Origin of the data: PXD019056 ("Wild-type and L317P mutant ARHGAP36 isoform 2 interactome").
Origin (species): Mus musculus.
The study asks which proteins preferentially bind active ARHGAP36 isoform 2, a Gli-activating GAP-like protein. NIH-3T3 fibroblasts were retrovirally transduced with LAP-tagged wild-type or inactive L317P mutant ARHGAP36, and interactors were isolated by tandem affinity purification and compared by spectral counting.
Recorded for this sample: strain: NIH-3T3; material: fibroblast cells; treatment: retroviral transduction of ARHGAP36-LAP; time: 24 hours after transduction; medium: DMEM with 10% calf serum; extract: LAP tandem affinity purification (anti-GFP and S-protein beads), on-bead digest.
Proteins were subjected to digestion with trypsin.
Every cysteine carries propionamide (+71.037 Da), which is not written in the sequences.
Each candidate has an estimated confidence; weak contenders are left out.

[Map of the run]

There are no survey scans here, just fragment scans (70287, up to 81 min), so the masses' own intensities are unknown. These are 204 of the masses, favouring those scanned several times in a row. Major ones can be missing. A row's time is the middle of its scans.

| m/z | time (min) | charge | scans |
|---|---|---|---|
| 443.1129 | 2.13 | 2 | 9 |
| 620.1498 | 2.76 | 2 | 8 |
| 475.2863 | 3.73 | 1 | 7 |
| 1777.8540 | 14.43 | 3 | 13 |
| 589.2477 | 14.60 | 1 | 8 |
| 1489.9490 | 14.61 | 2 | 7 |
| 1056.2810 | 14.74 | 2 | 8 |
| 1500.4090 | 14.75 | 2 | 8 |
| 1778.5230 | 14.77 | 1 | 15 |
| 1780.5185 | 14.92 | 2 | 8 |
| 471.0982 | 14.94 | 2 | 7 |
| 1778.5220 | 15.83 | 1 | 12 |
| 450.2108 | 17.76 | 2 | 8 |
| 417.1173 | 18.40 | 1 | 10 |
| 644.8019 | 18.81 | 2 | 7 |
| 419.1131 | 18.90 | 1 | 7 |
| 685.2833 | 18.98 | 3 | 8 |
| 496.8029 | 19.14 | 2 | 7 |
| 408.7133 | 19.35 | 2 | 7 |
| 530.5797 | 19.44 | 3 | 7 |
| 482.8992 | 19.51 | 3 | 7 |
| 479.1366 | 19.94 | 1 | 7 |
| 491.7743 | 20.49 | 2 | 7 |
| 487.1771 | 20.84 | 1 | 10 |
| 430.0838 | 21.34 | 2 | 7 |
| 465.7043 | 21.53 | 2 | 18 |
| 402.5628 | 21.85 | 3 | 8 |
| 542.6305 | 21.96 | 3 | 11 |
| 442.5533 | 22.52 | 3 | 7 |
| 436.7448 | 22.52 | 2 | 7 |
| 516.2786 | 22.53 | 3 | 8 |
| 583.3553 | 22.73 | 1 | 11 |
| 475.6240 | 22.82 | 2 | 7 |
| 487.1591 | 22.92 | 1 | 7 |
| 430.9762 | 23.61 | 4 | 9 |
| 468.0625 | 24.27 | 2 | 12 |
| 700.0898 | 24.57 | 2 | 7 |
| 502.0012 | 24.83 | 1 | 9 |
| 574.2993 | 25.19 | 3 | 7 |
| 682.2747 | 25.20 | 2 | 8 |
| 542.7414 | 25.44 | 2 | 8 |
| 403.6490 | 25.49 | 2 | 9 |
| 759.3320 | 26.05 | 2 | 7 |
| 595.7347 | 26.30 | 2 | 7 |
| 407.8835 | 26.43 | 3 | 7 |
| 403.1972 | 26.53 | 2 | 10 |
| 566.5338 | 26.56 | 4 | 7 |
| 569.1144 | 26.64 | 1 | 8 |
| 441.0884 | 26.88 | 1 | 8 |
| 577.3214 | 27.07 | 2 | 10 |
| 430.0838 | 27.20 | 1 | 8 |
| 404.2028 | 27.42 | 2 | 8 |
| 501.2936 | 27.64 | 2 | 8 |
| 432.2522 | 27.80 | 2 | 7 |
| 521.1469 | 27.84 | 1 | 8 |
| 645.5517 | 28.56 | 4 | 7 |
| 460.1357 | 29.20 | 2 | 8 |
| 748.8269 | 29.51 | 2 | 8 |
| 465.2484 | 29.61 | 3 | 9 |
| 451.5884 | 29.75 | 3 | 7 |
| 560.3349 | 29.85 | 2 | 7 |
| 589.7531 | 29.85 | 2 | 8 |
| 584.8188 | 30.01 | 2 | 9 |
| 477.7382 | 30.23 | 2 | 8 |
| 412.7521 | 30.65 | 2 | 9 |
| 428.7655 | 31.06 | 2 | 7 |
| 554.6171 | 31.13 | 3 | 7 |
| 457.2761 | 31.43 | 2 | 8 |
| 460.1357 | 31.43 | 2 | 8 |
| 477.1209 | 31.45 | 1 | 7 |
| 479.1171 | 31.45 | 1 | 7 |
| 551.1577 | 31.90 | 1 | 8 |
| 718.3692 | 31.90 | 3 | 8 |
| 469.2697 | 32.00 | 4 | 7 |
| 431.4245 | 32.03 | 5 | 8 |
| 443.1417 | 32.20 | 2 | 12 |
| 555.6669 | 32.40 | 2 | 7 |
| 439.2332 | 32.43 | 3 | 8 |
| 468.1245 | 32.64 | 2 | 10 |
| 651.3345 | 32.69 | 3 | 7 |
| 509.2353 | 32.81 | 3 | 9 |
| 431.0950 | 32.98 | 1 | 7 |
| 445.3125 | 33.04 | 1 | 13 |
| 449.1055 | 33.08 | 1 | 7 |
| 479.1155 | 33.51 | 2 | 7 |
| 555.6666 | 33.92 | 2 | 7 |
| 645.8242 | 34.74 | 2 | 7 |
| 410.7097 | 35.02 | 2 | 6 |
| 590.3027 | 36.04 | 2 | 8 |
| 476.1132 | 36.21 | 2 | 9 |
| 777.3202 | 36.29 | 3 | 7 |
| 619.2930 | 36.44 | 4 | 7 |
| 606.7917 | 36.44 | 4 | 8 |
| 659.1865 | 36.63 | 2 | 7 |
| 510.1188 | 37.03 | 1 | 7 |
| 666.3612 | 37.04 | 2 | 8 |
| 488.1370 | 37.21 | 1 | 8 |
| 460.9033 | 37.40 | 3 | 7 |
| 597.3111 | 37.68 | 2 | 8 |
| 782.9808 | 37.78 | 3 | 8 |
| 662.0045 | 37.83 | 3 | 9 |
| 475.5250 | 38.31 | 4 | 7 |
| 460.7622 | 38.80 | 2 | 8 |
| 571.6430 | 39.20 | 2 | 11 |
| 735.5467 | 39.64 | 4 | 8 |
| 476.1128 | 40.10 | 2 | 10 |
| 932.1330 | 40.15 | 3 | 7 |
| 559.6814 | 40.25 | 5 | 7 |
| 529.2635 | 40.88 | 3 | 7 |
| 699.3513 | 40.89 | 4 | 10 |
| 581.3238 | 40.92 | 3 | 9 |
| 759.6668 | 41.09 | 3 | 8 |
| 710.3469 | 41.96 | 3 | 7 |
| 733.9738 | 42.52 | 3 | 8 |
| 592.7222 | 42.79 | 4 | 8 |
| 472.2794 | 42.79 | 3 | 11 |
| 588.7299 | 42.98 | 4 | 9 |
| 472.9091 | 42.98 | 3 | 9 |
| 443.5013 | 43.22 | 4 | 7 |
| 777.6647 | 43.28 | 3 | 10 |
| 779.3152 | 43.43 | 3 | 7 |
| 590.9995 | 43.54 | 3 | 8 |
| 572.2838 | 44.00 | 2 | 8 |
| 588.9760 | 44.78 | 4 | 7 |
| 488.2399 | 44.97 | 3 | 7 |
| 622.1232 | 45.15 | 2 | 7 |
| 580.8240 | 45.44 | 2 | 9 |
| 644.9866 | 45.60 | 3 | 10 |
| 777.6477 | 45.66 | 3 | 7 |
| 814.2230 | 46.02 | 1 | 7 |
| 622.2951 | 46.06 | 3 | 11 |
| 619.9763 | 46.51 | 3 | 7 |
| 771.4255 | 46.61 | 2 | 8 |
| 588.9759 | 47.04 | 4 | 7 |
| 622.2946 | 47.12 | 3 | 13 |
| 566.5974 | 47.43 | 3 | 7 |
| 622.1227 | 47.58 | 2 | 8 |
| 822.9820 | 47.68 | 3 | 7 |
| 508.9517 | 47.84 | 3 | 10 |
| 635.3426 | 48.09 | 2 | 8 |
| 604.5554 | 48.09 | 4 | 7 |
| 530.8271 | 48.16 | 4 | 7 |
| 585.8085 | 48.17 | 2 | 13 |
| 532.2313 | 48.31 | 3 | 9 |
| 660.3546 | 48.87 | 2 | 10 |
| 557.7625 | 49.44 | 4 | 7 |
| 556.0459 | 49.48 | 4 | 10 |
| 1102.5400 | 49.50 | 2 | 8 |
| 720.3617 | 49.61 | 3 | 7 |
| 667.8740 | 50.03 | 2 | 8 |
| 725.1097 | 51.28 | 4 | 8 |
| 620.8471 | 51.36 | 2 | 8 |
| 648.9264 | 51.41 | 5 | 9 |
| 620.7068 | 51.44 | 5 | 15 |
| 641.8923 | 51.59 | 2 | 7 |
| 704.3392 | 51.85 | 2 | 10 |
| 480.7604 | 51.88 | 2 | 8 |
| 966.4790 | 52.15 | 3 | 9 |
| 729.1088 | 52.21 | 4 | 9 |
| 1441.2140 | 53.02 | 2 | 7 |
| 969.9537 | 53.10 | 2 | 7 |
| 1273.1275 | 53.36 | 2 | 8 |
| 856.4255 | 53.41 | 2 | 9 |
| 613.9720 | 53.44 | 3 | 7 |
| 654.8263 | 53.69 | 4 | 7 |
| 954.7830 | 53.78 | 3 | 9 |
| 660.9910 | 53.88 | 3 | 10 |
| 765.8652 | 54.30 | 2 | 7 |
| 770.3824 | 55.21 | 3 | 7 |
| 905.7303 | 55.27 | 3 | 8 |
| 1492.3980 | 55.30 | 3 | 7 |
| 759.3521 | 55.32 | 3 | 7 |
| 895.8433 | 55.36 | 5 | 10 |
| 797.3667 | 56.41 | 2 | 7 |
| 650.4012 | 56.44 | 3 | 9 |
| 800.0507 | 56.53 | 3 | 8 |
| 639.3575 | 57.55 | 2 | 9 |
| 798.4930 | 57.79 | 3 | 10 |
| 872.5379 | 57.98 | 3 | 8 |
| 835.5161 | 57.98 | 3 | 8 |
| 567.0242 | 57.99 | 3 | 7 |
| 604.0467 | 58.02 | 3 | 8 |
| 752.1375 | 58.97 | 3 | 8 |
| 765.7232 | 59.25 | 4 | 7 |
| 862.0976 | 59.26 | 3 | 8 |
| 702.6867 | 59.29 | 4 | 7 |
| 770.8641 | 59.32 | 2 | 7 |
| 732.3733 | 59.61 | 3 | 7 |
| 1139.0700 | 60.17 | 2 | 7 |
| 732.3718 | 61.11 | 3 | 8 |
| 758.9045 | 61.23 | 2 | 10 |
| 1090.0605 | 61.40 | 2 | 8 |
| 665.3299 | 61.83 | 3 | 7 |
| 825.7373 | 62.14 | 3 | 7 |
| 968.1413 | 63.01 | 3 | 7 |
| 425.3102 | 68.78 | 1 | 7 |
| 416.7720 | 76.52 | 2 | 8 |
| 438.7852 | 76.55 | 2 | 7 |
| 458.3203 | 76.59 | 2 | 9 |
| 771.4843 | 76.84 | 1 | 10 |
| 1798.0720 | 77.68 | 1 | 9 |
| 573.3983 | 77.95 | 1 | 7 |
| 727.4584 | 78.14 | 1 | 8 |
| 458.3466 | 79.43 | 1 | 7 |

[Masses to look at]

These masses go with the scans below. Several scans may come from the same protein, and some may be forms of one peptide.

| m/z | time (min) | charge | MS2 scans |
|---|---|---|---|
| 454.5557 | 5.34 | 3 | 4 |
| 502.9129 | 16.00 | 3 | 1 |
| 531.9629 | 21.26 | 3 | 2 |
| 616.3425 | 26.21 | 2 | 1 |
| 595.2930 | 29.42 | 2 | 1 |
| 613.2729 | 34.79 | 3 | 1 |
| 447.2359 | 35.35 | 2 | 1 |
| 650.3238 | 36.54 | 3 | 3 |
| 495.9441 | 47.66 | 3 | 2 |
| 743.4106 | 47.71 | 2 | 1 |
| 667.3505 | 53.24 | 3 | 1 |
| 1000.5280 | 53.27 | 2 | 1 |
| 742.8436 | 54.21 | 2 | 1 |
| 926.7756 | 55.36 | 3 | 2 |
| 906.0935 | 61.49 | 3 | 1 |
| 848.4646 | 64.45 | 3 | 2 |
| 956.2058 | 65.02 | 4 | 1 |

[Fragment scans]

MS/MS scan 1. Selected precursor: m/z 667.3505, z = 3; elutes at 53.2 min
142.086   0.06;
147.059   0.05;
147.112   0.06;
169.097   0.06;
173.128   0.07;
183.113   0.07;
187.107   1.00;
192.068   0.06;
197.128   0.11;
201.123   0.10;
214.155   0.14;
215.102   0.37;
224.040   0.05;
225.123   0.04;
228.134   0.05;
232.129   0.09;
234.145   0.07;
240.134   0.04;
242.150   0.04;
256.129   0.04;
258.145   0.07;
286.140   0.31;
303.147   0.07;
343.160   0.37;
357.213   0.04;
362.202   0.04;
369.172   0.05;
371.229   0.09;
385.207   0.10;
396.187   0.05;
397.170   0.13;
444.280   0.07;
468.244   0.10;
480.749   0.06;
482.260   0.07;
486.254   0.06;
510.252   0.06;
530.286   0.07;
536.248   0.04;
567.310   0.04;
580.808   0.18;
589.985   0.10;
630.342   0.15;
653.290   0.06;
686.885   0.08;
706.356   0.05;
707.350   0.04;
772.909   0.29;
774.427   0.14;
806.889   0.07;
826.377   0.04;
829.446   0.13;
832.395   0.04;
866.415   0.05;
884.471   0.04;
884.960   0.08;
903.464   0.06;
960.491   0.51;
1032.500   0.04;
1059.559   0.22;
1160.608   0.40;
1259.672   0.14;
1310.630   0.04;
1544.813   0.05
Ranking:
- DVQIGDIVTVGECRPLSK (prob. 99%)
Assignments: 187.107 -> a2, 960.491 -> y8, 1160.608 -> y10, 343.160 -> b3, 215.102 -> b2, 286.140 -> int IGD, 772.909 -> y14^2, 1059.559 -> y9, 580.808 -> y10^2, 630.342 -> y11^2, 774.427 -> y6, 214.155 -> int QI-28, 1259.672 -> y11, 829.446 -> y15^2, 201.123 -> int VT, 385.207 -> int GDIV, 884.960 -> y16-17^2, 686.885 -> y12^2, 234.145 -> y2, 258.145 -> int TVG, 530.286 -> y9^2, 173.128 -> int VT-28, 444.280 -> y4, 183.113 -> int VT-18, 903.464 -> y7, 480.749 -> y8^2, 147.112 -> y1, 1544.813 -> y14, 228.134 -> int VQ, 884.471 -> y16-18^2, 242.150 -> int QI, 357.213 -> int VTVG, 240.134 -> int TVG-18

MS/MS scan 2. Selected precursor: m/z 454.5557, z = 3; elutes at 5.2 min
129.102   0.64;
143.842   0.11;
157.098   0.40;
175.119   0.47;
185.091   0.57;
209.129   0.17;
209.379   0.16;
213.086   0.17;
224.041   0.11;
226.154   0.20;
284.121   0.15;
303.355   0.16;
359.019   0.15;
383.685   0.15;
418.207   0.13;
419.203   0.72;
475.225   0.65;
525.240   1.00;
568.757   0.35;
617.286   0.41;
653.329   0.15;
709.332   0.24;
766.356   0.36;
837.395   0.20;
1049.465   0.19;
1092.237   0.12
Ranking:
- KPSPDAGPHGQDR (prob. 99%)
Assignments: 525.240 -> y10^2, 419.203 -> y8^2, 475.225 -> y4, 185.091 -> int PS, 175.119 -> y1, 617.286 -> y12^2, 157.098 -> b3^2, 766.356 -> y7, 568.757 -> y11^2, 709.332 -> y6, 226.154 -> b2, 837.395 -> y8, 1049.465 -> y10, 209.129 -> b2-17, 213.086 -> int PD, 653.329 -> b7, 383.685 -> y7^2, 418.207 -> y3

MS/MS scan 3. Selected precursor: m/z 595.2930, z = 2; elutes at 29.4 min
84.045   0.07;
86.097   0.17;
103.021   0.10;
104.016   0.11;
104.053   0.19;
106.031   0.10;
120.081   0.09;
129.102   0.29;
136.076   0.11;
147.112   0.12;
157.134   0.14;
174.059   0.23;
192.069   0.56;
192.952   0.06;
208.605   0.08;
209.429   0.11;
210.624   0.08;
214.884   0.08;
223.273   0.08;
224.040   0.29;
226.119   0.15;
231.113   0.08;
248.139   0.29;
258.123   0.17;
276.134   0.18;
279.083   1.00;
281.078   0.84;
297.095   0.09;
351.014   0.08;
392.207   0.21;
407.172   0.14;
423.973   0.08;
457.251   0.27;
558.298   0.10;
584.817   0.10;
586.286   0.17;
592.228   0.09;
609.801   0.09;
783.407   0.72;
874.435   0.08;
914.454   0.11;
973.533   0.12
Ranking:
- QFMPQTPAGGR (prob. 90%)
Assignments: 783.407 -> y8, 248.139 -> a2, 457.251 -> y5, 392.207 -> y8^2, 104.053 -> M immonium, 276.134 -> b2, 586.286 -> precursor-18^2, 258.123 -> b2-18, 226.119 -> int PAG, 407.172 -> b3, 914.454 -> y9, 558.298 -> y6, 120.081 -> F immonium, 84.045 -> Q-17 immonium

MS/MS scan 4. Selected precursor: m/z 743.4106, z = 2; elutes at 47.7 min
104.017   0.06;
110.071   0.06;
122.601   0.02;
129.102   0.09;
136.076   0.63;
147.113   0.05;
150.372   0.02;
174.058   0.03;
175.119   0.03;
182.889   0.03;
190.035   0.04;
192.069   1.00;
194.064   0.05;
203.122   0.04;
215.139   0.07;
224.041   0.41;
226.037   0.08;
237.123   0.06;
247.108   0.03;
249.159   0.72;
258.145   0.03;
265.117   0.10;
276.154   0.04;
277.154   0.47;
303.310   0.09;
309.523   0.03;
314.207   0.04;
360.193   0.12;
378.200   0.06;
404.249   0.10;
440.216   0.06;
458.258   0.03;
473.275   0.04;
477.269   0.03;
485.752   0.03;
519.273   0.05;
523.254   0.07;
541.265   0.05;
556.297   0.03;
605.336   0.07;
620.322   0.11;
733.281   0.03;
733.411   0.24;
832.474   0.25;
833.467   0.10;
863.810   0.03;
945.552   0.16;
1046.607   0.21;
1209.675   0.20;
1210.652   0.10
Ranking:
- YLYTLVITDKEK (prob. 99%)
Assignments: 249.159 -> a2, 136.076 -> Y immonium, 277.154 -> b2, 832.474 -> y7, 733.411 -> y6, 1046.607 -> y9, 1209.675 -> y10, 945.552 -> y8, 360.193 -> int LYT-18, 620.322 -> y5, 404.249 -> y3, 265.117 -> int YT, 1210.652 -> b10, 129.102 -> y1-18, 215.139 -> int TL, 605.336 -> y10^2, 523.254 -> b4-18, 378.200 -> int LYT, 237.123 -> int YT-28, 440.216 -> b3, 519.273 -> y4, 147.113 -> y1, 541.265 -> b4, 314.207 -> int TLV, 276.154 -> y2, 258.145 -> y2-18, 458.258 -> int ITDK, 477.269 -> int YTLV, 247.108 -> int YT-18

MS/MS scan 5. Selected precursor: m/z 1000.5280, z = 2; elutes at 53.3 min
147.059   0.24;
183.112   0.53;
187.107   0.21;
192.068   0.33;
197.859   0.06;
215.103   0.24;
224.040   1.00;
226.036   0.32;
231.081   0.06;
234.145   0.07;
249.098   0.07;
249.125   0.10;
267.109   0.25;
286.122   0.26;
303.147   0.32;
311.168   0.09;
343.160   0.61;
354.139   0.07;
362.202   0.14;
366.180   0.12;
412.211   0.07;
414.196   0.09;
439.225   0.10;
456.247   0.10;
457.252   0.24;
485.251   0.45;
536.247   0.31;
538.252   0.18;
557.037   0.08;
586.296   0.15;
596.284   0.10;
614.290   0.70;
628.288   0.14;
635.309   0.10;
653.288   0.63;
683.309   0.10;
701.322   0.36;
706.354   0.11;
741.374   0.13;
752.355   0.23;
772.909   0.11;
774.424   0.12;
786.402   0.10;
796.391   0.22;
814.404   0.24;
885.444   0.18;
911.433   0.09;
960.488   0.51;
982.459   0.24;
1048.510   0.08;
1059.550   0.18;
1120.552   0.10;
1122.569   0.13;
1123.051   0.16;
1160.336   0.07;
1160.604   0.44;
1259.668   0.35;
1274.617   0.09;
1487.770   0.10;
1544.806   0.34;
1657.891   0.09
The same neutral mass as scan 1, in a different charge state and at about the same time. The peaks in common include scan 1's y2, y6, y8, y9, y10, y11, y14 and y14^2.
Ranking:
- DVQIGDIVTVGECRPLSK (prob. 99%)
Assignments: 343.160 -> b3, 960.488 -> y8, 1160.604 -> y10, 1259.668 -> y11, 1544.806 -> y14, 215.103 -> b2, 187.107 -> a2, 885.444 -> y7-18, 1059.550 -> y9, 628.288 -> b6, 741.374 -> b7, 774.424 -> y6, 772.909 -> y14^2, 439.225 -> b4-17, 1487.770 -> y13, 456.247 -> b4, 414.196 -> int QIGD, 1657.891 -> y15, 234.145 -> y2

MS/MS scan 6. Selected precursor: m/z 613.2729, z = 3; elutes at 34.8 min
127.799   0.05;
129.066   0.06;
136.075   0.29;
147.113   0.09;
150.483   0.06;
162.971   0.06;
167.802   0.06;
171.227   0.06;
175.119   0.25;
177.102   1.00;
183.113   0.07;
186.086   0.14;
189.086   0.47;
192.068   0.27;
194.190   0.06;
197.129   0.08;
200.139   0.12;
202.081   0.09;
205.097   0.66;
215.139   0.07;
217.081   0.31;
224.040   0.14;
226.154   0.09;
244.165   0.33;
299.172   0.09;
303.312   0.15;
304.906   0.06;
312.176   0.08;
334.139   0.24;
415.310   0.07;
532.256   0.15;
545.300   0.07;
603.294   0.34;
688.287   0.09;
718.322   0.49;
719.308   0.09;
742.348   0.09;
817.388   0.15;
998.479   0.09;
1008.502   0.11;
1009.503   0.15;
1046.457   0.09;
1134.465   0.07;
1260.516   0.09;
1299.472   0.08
Ranking:
- GFELNSGSNDVDAGYHR (prob. 99%)
Assignments: 177.102 -> a2, 205.097 -> b2, 718.322 -> y6, 603.294 -> y5, 136.075 -> Y immonium, 175.119 -> y1, 334.139 -> b3, 817.388 -> y7, 532.256 -> y4, 1046.457 -> y9, 202.081 -> int NS, 688.287 -> b7-17, 1260.516 -> y12-17, 312.176 -> y2, 129.066 -> int AG

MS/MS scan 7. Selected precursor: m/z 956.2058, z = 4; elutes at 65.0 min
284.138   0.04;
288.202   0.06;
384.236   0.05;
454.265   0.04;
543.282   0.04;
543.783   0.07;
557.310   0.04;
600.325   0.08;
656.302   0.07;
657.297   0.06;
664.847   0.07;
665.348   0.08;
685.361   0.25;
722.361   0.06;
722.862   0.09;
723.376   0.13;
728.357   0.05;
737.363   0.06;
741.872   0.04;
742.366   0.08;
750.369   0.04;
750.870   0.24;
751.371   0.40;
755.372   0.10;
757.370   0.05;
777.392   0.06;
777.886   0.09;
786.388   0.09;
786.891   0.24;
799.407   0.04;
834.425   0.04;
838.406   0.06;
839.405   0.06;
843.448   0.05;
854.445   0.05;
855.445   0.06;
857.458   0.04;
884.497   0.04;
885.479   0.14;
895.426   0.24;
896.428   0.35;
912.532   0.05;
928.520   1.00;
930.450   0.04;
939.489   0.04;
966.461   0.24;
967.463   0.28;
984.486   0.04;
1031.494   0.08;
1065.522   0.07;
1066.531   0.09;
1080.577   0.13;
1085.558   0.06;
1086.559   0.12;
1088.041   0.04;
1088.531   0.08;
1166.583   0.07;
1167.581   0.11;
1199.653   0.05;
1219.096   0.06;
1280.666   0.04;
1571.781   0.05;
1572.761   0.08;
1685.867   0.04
Ranking:
- GLPWSCSIEDVQNFLSDCTIHDGVAGVHFIYTR (prob. 60%)
- something else (prob. 40%)
Assignments: 1031.494 -> y18^2, 843.448 -> y15^2, 930.450 -> y16^2, 1685.867 -> y15, 1088.041 -> y19^2, 834.425 -> y15-18^2

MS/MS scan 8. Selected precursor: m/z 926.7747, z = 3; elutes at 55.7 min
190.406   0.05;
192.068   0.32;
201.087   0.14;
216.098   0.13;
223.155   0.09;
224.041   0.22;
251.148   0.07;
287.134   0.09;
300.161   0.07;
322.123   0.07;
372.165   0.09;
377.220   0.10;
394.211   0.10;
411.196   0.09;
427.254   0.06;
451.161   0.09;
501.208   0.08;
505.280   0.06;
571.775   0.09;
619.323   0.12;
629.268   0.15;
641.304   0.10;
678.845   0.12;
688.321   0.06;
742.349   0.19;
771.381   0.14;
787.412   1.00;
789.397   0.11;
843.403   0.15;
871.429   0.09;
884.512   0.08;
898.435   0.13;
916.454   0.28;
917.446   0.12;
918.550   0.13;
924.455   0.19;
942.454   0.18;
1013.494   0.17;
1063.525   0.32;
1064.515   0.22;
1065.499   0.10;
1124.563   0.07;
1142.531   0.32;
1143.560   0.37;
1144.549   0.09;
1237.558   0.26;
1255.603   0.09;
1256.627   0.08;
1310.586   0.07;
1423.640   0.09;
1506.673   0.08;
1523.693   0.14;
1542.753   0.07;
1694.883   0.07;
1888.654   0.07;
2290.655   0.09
Ranking:
- AYHEQLTVAEITNACFEPANQMVK (prob. 99%)
Assignments: 787.412 -> y7, 1063.525 -> y9, 1142.531 -> b10, 916.454 -> y8, 1237.558 -> y10, 742.349 -> b6, 924.455 -> b8-18, 942.454 -> b8, 1013.494 -> b9, 629.268 -> b5, 843.403 -> b7, 1523.693 -> y13, 771.381 -> b14^2, 201.087 -> int AE, 216.098 -> int TN, 898.435 -> y8-18, 678.845 -> b12^2, 619.323 -> y5, 394.211 -> y7^2, 377.220 -> y3, 641.304 -> int PANQMV, 411.196 -> int PANQ, 287.134 -> int TNA, 372.165 -> b3, 571.775 -> b10^2, 451.161 -> int CFE, 501.208 -> b4, 1506.673 -> y13-17, 322.123 -> int CF, 505.280 -> y4

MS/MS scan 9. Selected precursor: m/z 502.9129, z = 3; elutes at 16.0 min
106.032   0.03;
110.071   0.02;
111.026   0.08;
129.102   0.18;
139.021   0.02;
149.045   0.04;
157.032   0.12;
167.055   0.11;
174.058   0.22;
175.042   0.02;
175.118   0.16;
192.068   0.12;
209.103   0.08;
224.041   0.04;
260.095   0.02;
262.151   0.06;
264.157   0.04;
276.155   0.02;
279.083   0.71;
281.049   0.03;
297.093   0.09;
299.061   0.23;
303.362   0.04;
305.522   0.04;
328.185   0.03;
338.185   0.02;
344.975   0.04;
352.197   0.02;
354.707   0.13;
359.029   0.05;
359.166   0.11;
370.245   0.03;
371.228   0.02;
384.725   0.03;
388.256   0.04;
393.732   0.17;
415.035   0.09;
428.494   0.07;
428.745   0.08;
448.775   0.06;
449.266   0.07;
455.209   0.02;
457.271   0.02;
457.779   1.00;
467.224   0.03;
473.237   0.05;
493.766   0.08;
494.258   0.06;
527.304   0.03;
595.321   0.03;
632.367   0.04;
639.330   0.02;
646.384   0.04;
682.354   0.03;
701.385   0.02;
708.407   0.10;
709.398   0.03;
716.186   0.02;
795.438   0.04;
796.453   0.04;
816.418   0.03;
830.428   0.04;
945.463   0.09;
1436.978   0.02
Ranking: no confident match

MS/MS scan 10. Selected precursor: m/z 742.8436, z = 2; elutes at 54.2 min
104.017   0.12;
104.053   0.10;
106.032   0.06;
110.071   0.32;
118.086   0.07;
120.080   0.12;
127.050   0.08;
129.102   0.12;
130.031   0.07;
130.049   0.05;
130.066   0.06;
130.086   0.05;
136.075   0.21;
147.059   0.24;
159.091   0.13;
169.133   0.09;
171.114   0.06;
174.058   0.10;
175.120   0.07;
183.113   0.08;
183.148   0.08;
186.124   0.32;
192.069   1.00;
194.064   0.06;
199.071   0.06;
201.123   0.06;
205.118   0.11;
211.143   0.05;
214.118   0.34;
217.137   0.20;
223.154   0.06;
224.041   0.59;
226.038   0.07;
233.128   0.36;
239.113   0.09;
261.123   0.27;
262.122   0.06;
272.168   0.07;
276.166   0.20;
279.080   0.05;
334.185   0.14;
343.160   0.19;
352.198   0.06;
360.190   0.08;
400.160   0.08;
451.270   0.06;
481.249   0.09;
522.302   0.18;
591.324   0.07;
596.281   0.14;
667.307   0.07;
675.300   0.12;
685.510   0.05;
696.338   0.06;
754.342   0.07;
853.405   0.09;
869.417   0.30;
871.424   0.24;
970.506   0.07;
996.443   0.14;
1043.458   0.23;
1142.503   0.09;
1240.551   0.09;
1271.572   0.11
Ranking:
- NVEVCPFSFDTR (prob. 99%)
Assignments: 214.118 -> b2, 186.124 -> a2, 869.417 -> y7, 1043.458 -> y8, 276.166 -> y2, 343.160 -> b3, 120.080 -> F immonium, 1271.572 -> y10, 175.120 -> y1

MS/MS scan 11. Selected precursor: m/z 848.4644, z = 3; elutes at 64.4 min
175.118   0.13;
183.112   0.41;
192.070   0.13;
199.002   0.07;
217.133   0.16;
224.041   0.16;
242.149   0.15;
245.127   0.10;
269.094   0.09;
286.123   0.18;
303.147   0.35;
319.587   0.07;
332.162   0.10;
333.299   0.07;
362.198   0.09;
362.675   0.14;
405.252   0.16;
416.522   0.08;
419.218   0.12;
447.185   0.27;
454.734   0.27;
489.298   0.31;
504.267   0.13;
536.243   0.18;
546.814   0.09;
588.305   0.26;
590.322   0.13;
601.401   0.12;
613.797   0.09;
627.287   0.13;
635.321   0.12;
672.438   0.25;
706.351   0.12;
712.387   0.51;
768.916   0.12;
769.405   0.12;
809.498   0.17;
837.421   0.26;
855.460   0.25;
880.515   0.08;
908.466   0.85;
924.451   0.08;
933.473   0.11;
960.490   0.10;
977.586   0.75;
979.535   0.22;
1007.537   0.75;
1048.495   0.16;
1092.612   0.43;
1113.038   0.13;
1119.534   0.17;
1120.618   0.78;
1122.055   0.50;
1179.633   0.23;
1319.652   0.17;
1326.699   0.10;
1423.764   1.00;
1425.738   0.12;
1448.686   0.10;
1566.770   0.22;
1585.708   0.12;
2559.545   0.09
Ranking:
- (+42.01)-MERPAPLAVLPFSDPAHALSLLR (prob. 99%)
Assignments: 1423.764 -> y13, 908.466 -> b8, 1120.618 -> b10, 1007.537 -> b9, 977.586 -> y9, 712.387 -> y13^2, 1092.612 -> y10, 489.298 -> y9^2, 447.185 -> int PFSD, 454.734 -> b8^2, 837.421 -> b7, 672.438 -> y6, 1179.633 -> y11, 979.535 -> a9, 809.498 -> y7, 217.133 -> int PF-28, 405.252 -> y7^2, 362.675 -> b6^2, 504.267 -> b9^2, 175.118 -> y1, 590.322 -> y11^2, 627.287 -> b5, 601.401 -> y5, 419.218 -> b7^2, 245.127 -> int PF, 1326.699 -> y12, 332.162 -> int PFS, 546.814 -> y10^2
Looks chimeric with: CKPVNTFVHESLADVQAVCSQK (3+), giving 303.147 -> b2, 635.321 -> y5, 706.351 -> y6, 933.473 -> y8, 960.490 -> b8, 1319.652 -> y12

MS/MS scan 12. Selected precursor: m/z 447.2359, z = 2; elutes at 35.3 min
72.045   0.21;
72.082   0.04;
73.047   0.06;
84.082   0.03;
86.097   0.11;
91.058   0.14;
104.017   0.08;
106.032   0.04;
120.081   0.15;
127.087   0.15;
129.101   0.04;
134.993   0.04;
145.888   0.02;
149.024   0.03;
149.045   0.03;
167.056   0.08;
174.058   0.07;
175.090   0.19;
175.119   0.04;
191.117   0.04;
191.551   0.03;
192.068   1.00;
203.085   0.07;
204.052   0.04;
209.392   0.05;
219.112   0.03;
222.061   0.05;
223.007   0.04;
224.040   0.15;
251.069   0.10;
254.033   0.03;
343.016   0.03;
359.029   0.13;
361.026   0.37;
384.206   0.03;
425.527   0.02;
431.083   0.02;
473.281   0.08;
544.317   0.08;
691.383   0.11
Ranking:
- AMFAGQLR (prob. 99%)
Assignments: 175.090 -> a2, 120.081 -> F immonium, 691.383 -> y6, 86.097 -> L/I immonium, 473.281 -> y4, 544.317 -> y5, 203.085 -> b2, 175.119 -> y1

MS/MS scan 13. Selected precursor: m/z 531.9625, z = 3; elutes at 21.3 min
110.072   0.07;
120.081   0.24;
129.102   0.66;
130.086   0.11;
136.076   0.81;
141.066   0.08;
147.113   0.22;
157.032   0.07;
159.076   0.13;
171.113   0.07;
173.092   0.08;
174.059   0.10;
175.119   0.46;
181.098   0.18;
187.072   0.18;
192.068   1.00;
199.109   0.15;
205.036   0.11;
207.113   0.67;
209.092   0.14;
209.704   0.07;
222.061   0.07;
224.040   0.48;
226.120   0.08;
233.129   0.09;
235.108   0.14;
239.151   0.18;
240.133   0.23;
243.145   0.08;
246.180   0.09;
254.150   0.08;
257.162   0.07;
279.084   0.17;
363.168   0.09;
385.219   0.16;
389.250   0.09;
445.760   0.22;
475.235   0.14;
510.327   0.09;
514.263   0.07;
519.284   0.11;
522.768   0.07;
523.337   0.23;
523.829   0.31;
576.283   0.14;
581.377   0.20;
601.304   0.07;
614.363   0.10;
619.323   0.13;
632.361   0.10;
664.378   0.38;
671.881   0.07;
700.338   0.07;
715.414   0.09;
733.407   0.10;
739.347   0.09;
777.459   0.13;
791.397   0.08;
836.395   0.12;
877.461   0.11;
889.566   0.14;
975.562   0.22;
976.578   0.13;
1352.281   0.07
Ranking:
- AYQKQPTIFQNKK (prob. 99%)
Assignments: 136.076 -> Y immonium, 207.113 -> a2, 129.102 -> y1-18, 664.378 -> y5, 120.081 -> F immonium, 975.562 -> y8, 147.113 -> y1, 385.219 -> int QKQ, 235.108 -> b2, 619.323 -> b5, 777.459 -> y6, 130.086 -> y1-17, 389.250 -> y3, 363.168 -> b3, 601.304 -> b5-18, 671.881 -> y11-17^2

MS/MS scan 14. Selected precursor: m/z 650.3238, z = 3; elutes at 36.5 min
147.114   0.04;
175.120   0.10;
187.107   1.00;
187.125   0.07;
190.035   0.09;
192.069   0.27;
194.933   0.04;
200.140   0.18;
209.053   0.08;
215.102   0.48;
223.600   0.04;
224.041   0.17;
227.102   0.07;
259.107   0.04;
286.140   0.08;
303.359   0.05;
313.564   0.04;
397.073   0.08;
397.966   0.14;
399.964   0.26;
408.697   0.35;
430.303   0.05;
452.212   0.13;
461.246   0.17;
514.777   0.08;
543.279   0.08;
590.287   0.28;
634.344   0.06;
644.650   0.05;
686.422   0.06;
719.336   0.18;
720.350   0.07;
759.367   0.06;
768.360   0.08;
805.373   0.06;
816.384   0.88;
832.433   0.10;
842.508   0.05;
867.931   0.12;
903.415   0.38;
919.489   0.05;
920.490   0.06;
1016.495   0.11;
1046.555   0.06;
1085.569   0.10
Ranking:
- DVAKEFDKLSPEESQAR (prob. 99%)
Assignments: 187.107 -> a2, 816.384 -> y7, 215.102 -> b2, 903.415 -> y8, 408.697 -> y7^2, 590.287 -> y5, 200.140 -> int AK, 719.336 -> y6, 461.246 -> y4, 452.212 -> y8^2, 867.931 -> y15^2, 1016.495 -> y9, 175.120 -> y1, 286.140 -> b3, 543.279 -> b5, 768.360 -> y13^2, 514.777 -> b9-18^2, 227.102 -> int PE, 805.373 -> b7, 759.367 -> y13-18^2, 1046.555 -> b9, 644.650 -> precursor-17^3

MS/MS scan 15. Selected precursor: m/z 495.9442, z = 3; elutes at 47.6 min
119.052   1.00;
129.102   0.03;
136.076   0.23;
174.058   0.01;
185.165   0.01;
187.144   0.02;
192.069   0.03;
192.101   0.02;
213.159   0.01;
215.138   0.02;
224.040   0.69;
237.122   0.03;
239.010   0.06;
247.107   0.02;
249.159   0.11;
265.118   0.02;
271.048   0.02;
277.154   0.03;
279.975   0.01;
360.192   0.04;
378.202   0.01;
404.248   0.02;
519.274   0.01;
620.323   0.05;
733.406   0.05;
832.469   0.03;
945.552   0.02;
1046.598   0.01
The same neutral mass as scan 4, at another charge and at about the same time. Shared peaks include that scan's b2, y3, y4, y5, y6, y7, y8 and y9.
Ranking:
- YLYTLVITDKEK (prob. 99%)
Assignments: 136.076 -> Y immonium, 249.159 -> a2, 733.406 -> y6, 620.323 -> y5, 360.192 -> int LYT-18, 129.102 -> y1-18, 832.469 -> y7, 277.154 -> b2, 404.248 -> y3, 945.552 -> y8, 378.202 -> int LYT, 519.274 -> y4, 1046.598 -> y9

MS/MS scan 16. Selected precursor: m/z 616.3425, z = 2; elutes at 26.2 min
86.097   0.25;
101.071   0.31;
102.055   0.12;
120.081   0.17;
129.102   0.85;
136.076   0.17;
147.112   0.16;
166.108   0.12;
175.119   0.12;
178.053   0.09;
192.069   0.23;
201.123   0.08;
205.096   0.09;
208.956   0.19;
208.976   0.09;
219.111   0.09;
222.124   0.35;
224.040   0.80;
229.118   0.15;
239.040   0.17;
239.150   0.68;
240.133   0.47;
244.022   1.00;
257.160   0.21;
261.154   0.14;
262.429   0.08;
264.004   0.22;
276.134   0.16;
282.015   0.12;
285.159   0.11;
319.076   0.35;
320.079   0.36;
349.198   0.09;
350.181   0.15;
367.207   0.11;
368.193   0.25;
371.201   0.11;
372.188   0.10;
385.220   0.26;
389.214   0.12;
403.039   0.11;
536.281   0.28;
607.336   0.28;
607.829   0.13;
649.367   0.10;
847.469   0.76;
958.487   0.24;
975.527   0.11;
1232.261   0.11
Ranking:
- QKQPTIFQNK (prob. 99%)
Assignments: 129.102 -> y1-18, 847.469 -> y7, 239.150 -> b2-18, 240.133 -> b2-17, 101.071 -> a1, 607.336 -> precursor-18^2, 536.281 -> y4, 385.220 -> b3, 368.193 -> b3-17, 86.097 -> L/I immonium, 958.487 -> y8-17, 257.160 -> b2, 120.081 -> F immonium, 276.134 -> int FQ, 147.112 -> y1, 261.154 -> y2, 607.829 -> precursor-17^2, 389.214 -> y3, 367.207 -> b3-18, 975.527 -> y8, 371.201 -> y3-18, 649.367 -> y5, 372.188 -> y3-17

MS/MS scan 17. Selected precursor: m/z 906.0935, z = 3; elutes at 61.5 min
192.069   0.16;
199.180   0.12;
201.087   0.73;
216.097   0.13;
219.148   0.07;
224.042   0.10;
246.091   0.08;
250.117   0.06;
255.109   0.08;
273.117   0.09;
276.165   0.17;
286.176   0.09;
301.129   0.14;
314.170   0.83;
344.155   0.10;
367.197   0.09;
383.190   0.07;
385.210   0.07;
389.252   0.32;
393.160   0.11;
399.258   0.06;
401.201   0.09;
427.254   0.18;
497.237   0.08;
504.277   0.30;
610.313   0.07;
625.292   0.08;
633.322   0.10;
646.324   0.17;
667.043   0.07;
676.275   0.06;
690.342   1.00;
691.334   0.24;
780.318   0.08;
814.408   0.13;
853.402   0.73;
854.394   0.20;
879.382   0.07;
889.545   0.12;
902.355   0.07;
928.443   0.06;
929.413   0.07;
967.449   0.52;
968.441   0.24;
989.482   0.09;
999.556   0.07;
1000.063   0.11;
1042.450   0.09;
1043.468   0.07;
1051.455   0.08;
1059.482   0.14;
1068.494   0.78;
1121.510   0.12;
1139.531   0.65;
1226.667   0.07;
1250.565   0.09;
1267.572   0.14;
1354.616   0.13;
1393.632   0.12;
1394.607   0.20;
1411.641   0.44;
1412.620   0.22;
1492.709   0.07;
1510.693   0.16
Ranking:
- AEILSNWNMFVGSQATNYGEDLTR (prob. 99%)
Assignments: 690.342 -> y6, 314.170 -> b3, 1068.494 -> y9, 201.087 -> b2, 853.402 -> y7, 1139.531 -> y10, 967.449 -> y8, 1411.641 -> y13, 389.252 -> y3, 504.277 -> y4, 1394.607 -> y13-17, 427.254 -> b4, 276.165 -> y2, 1510.693 -> y14, 301.129 -> int NW, 1059.482 -> b9, 216.097 -> int SQ, 1354.616 -> y12, 814.408 -> b7, 1121.510 -> y10-18, 1393.632 -> y13-18, 393.160 -> int NMF, 633.322 -> y5, 344.155 -> int GSQA, 286.176 -> a3, 1250.565 -> y11-17, 273.117 -> int GSQ, 246.091 -> int NM, 255.109 -> int GSQ-18, 625.292 -> y11-18^2, 1051.455 -> y9-17, 1492.709 -> y14-18, 610.313 -> b6-18, 399.258 -> a4, 928.443 -> b8

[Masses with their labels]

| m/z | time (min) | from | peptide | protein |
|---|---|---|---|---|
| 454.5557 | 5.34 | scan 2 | KPSPDAGPHGQDR | Rcn3 |
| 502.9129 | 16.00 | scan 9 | unknown | - |
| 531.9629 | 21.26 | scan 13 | AYQKQPTIFQNKK | Rps11 |
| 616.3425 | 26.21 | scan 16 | QKQPTIFQNK | Rps11 |
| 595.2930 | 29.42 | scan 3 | QFMPQTPAGGR | Klhl21 |
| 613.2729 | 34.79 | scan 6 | GFELNSGSNDVDAGYHR | Klhl21 |
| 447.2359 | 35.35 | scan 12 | AMFAGQLR | Klhl21 |
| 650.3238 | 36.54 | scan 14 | DVAKEFDKLSPEESQAR | Rcn3 |
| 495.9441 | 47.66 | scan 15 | YLYTLVITDKEK | Rpl38 |
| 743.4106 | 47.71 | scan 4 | YLYTLVITDKEK | Rpl38 |
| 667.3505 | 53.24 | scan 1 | DVQIGDIVTVGECRPLSK | Rps11 |
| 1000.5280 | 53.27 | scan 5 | DVQIGDIVTVGECRPLSK | Rps11 |
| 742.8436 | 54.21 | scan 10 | NVEVCPFSFDTR | Tpx2 |
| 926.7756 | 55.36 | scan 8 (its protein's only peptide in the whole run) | AYHEQLTVAEITNACFEPANQMVK | Tuba1c (rests on one peptide) |
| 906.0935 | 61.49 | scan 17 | AEILSNWNMFVGSQATNYGEDLTR | Rcn3 |
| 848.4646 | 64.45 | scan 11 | (+42.01)-MERPAPLAVLPFSDPAHALSLLR | Klhl21 |
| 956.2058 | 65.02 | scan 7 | GLPWSCSIEDVQNFLSDCTIHDGVAGVHFIYTR (uncertain) | Hnrnpf, if the peptide is right |

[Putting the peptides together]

- Scans 1, 5, 13 and 16: 3 peptides of Small ribosomal subunit protein uS17 (Rps11, P62281). These scans cover residues 9-21 and 119-136 of its 158 residues.
- Scans 2, 14 and 17: 3 peptides of Reticulocalbin-3 (Rcn3, Q8BH97). These scans cover residues 21-33, 63-79 and 300-323 of its 328 residues.
- Scans 3, 6, 11 and 12: 4 peptides of Kelch-like protein 21 (Klhl21, Q3U410). These scans cover residues 1-23, 63-70 and 561-588 of its 597 residues.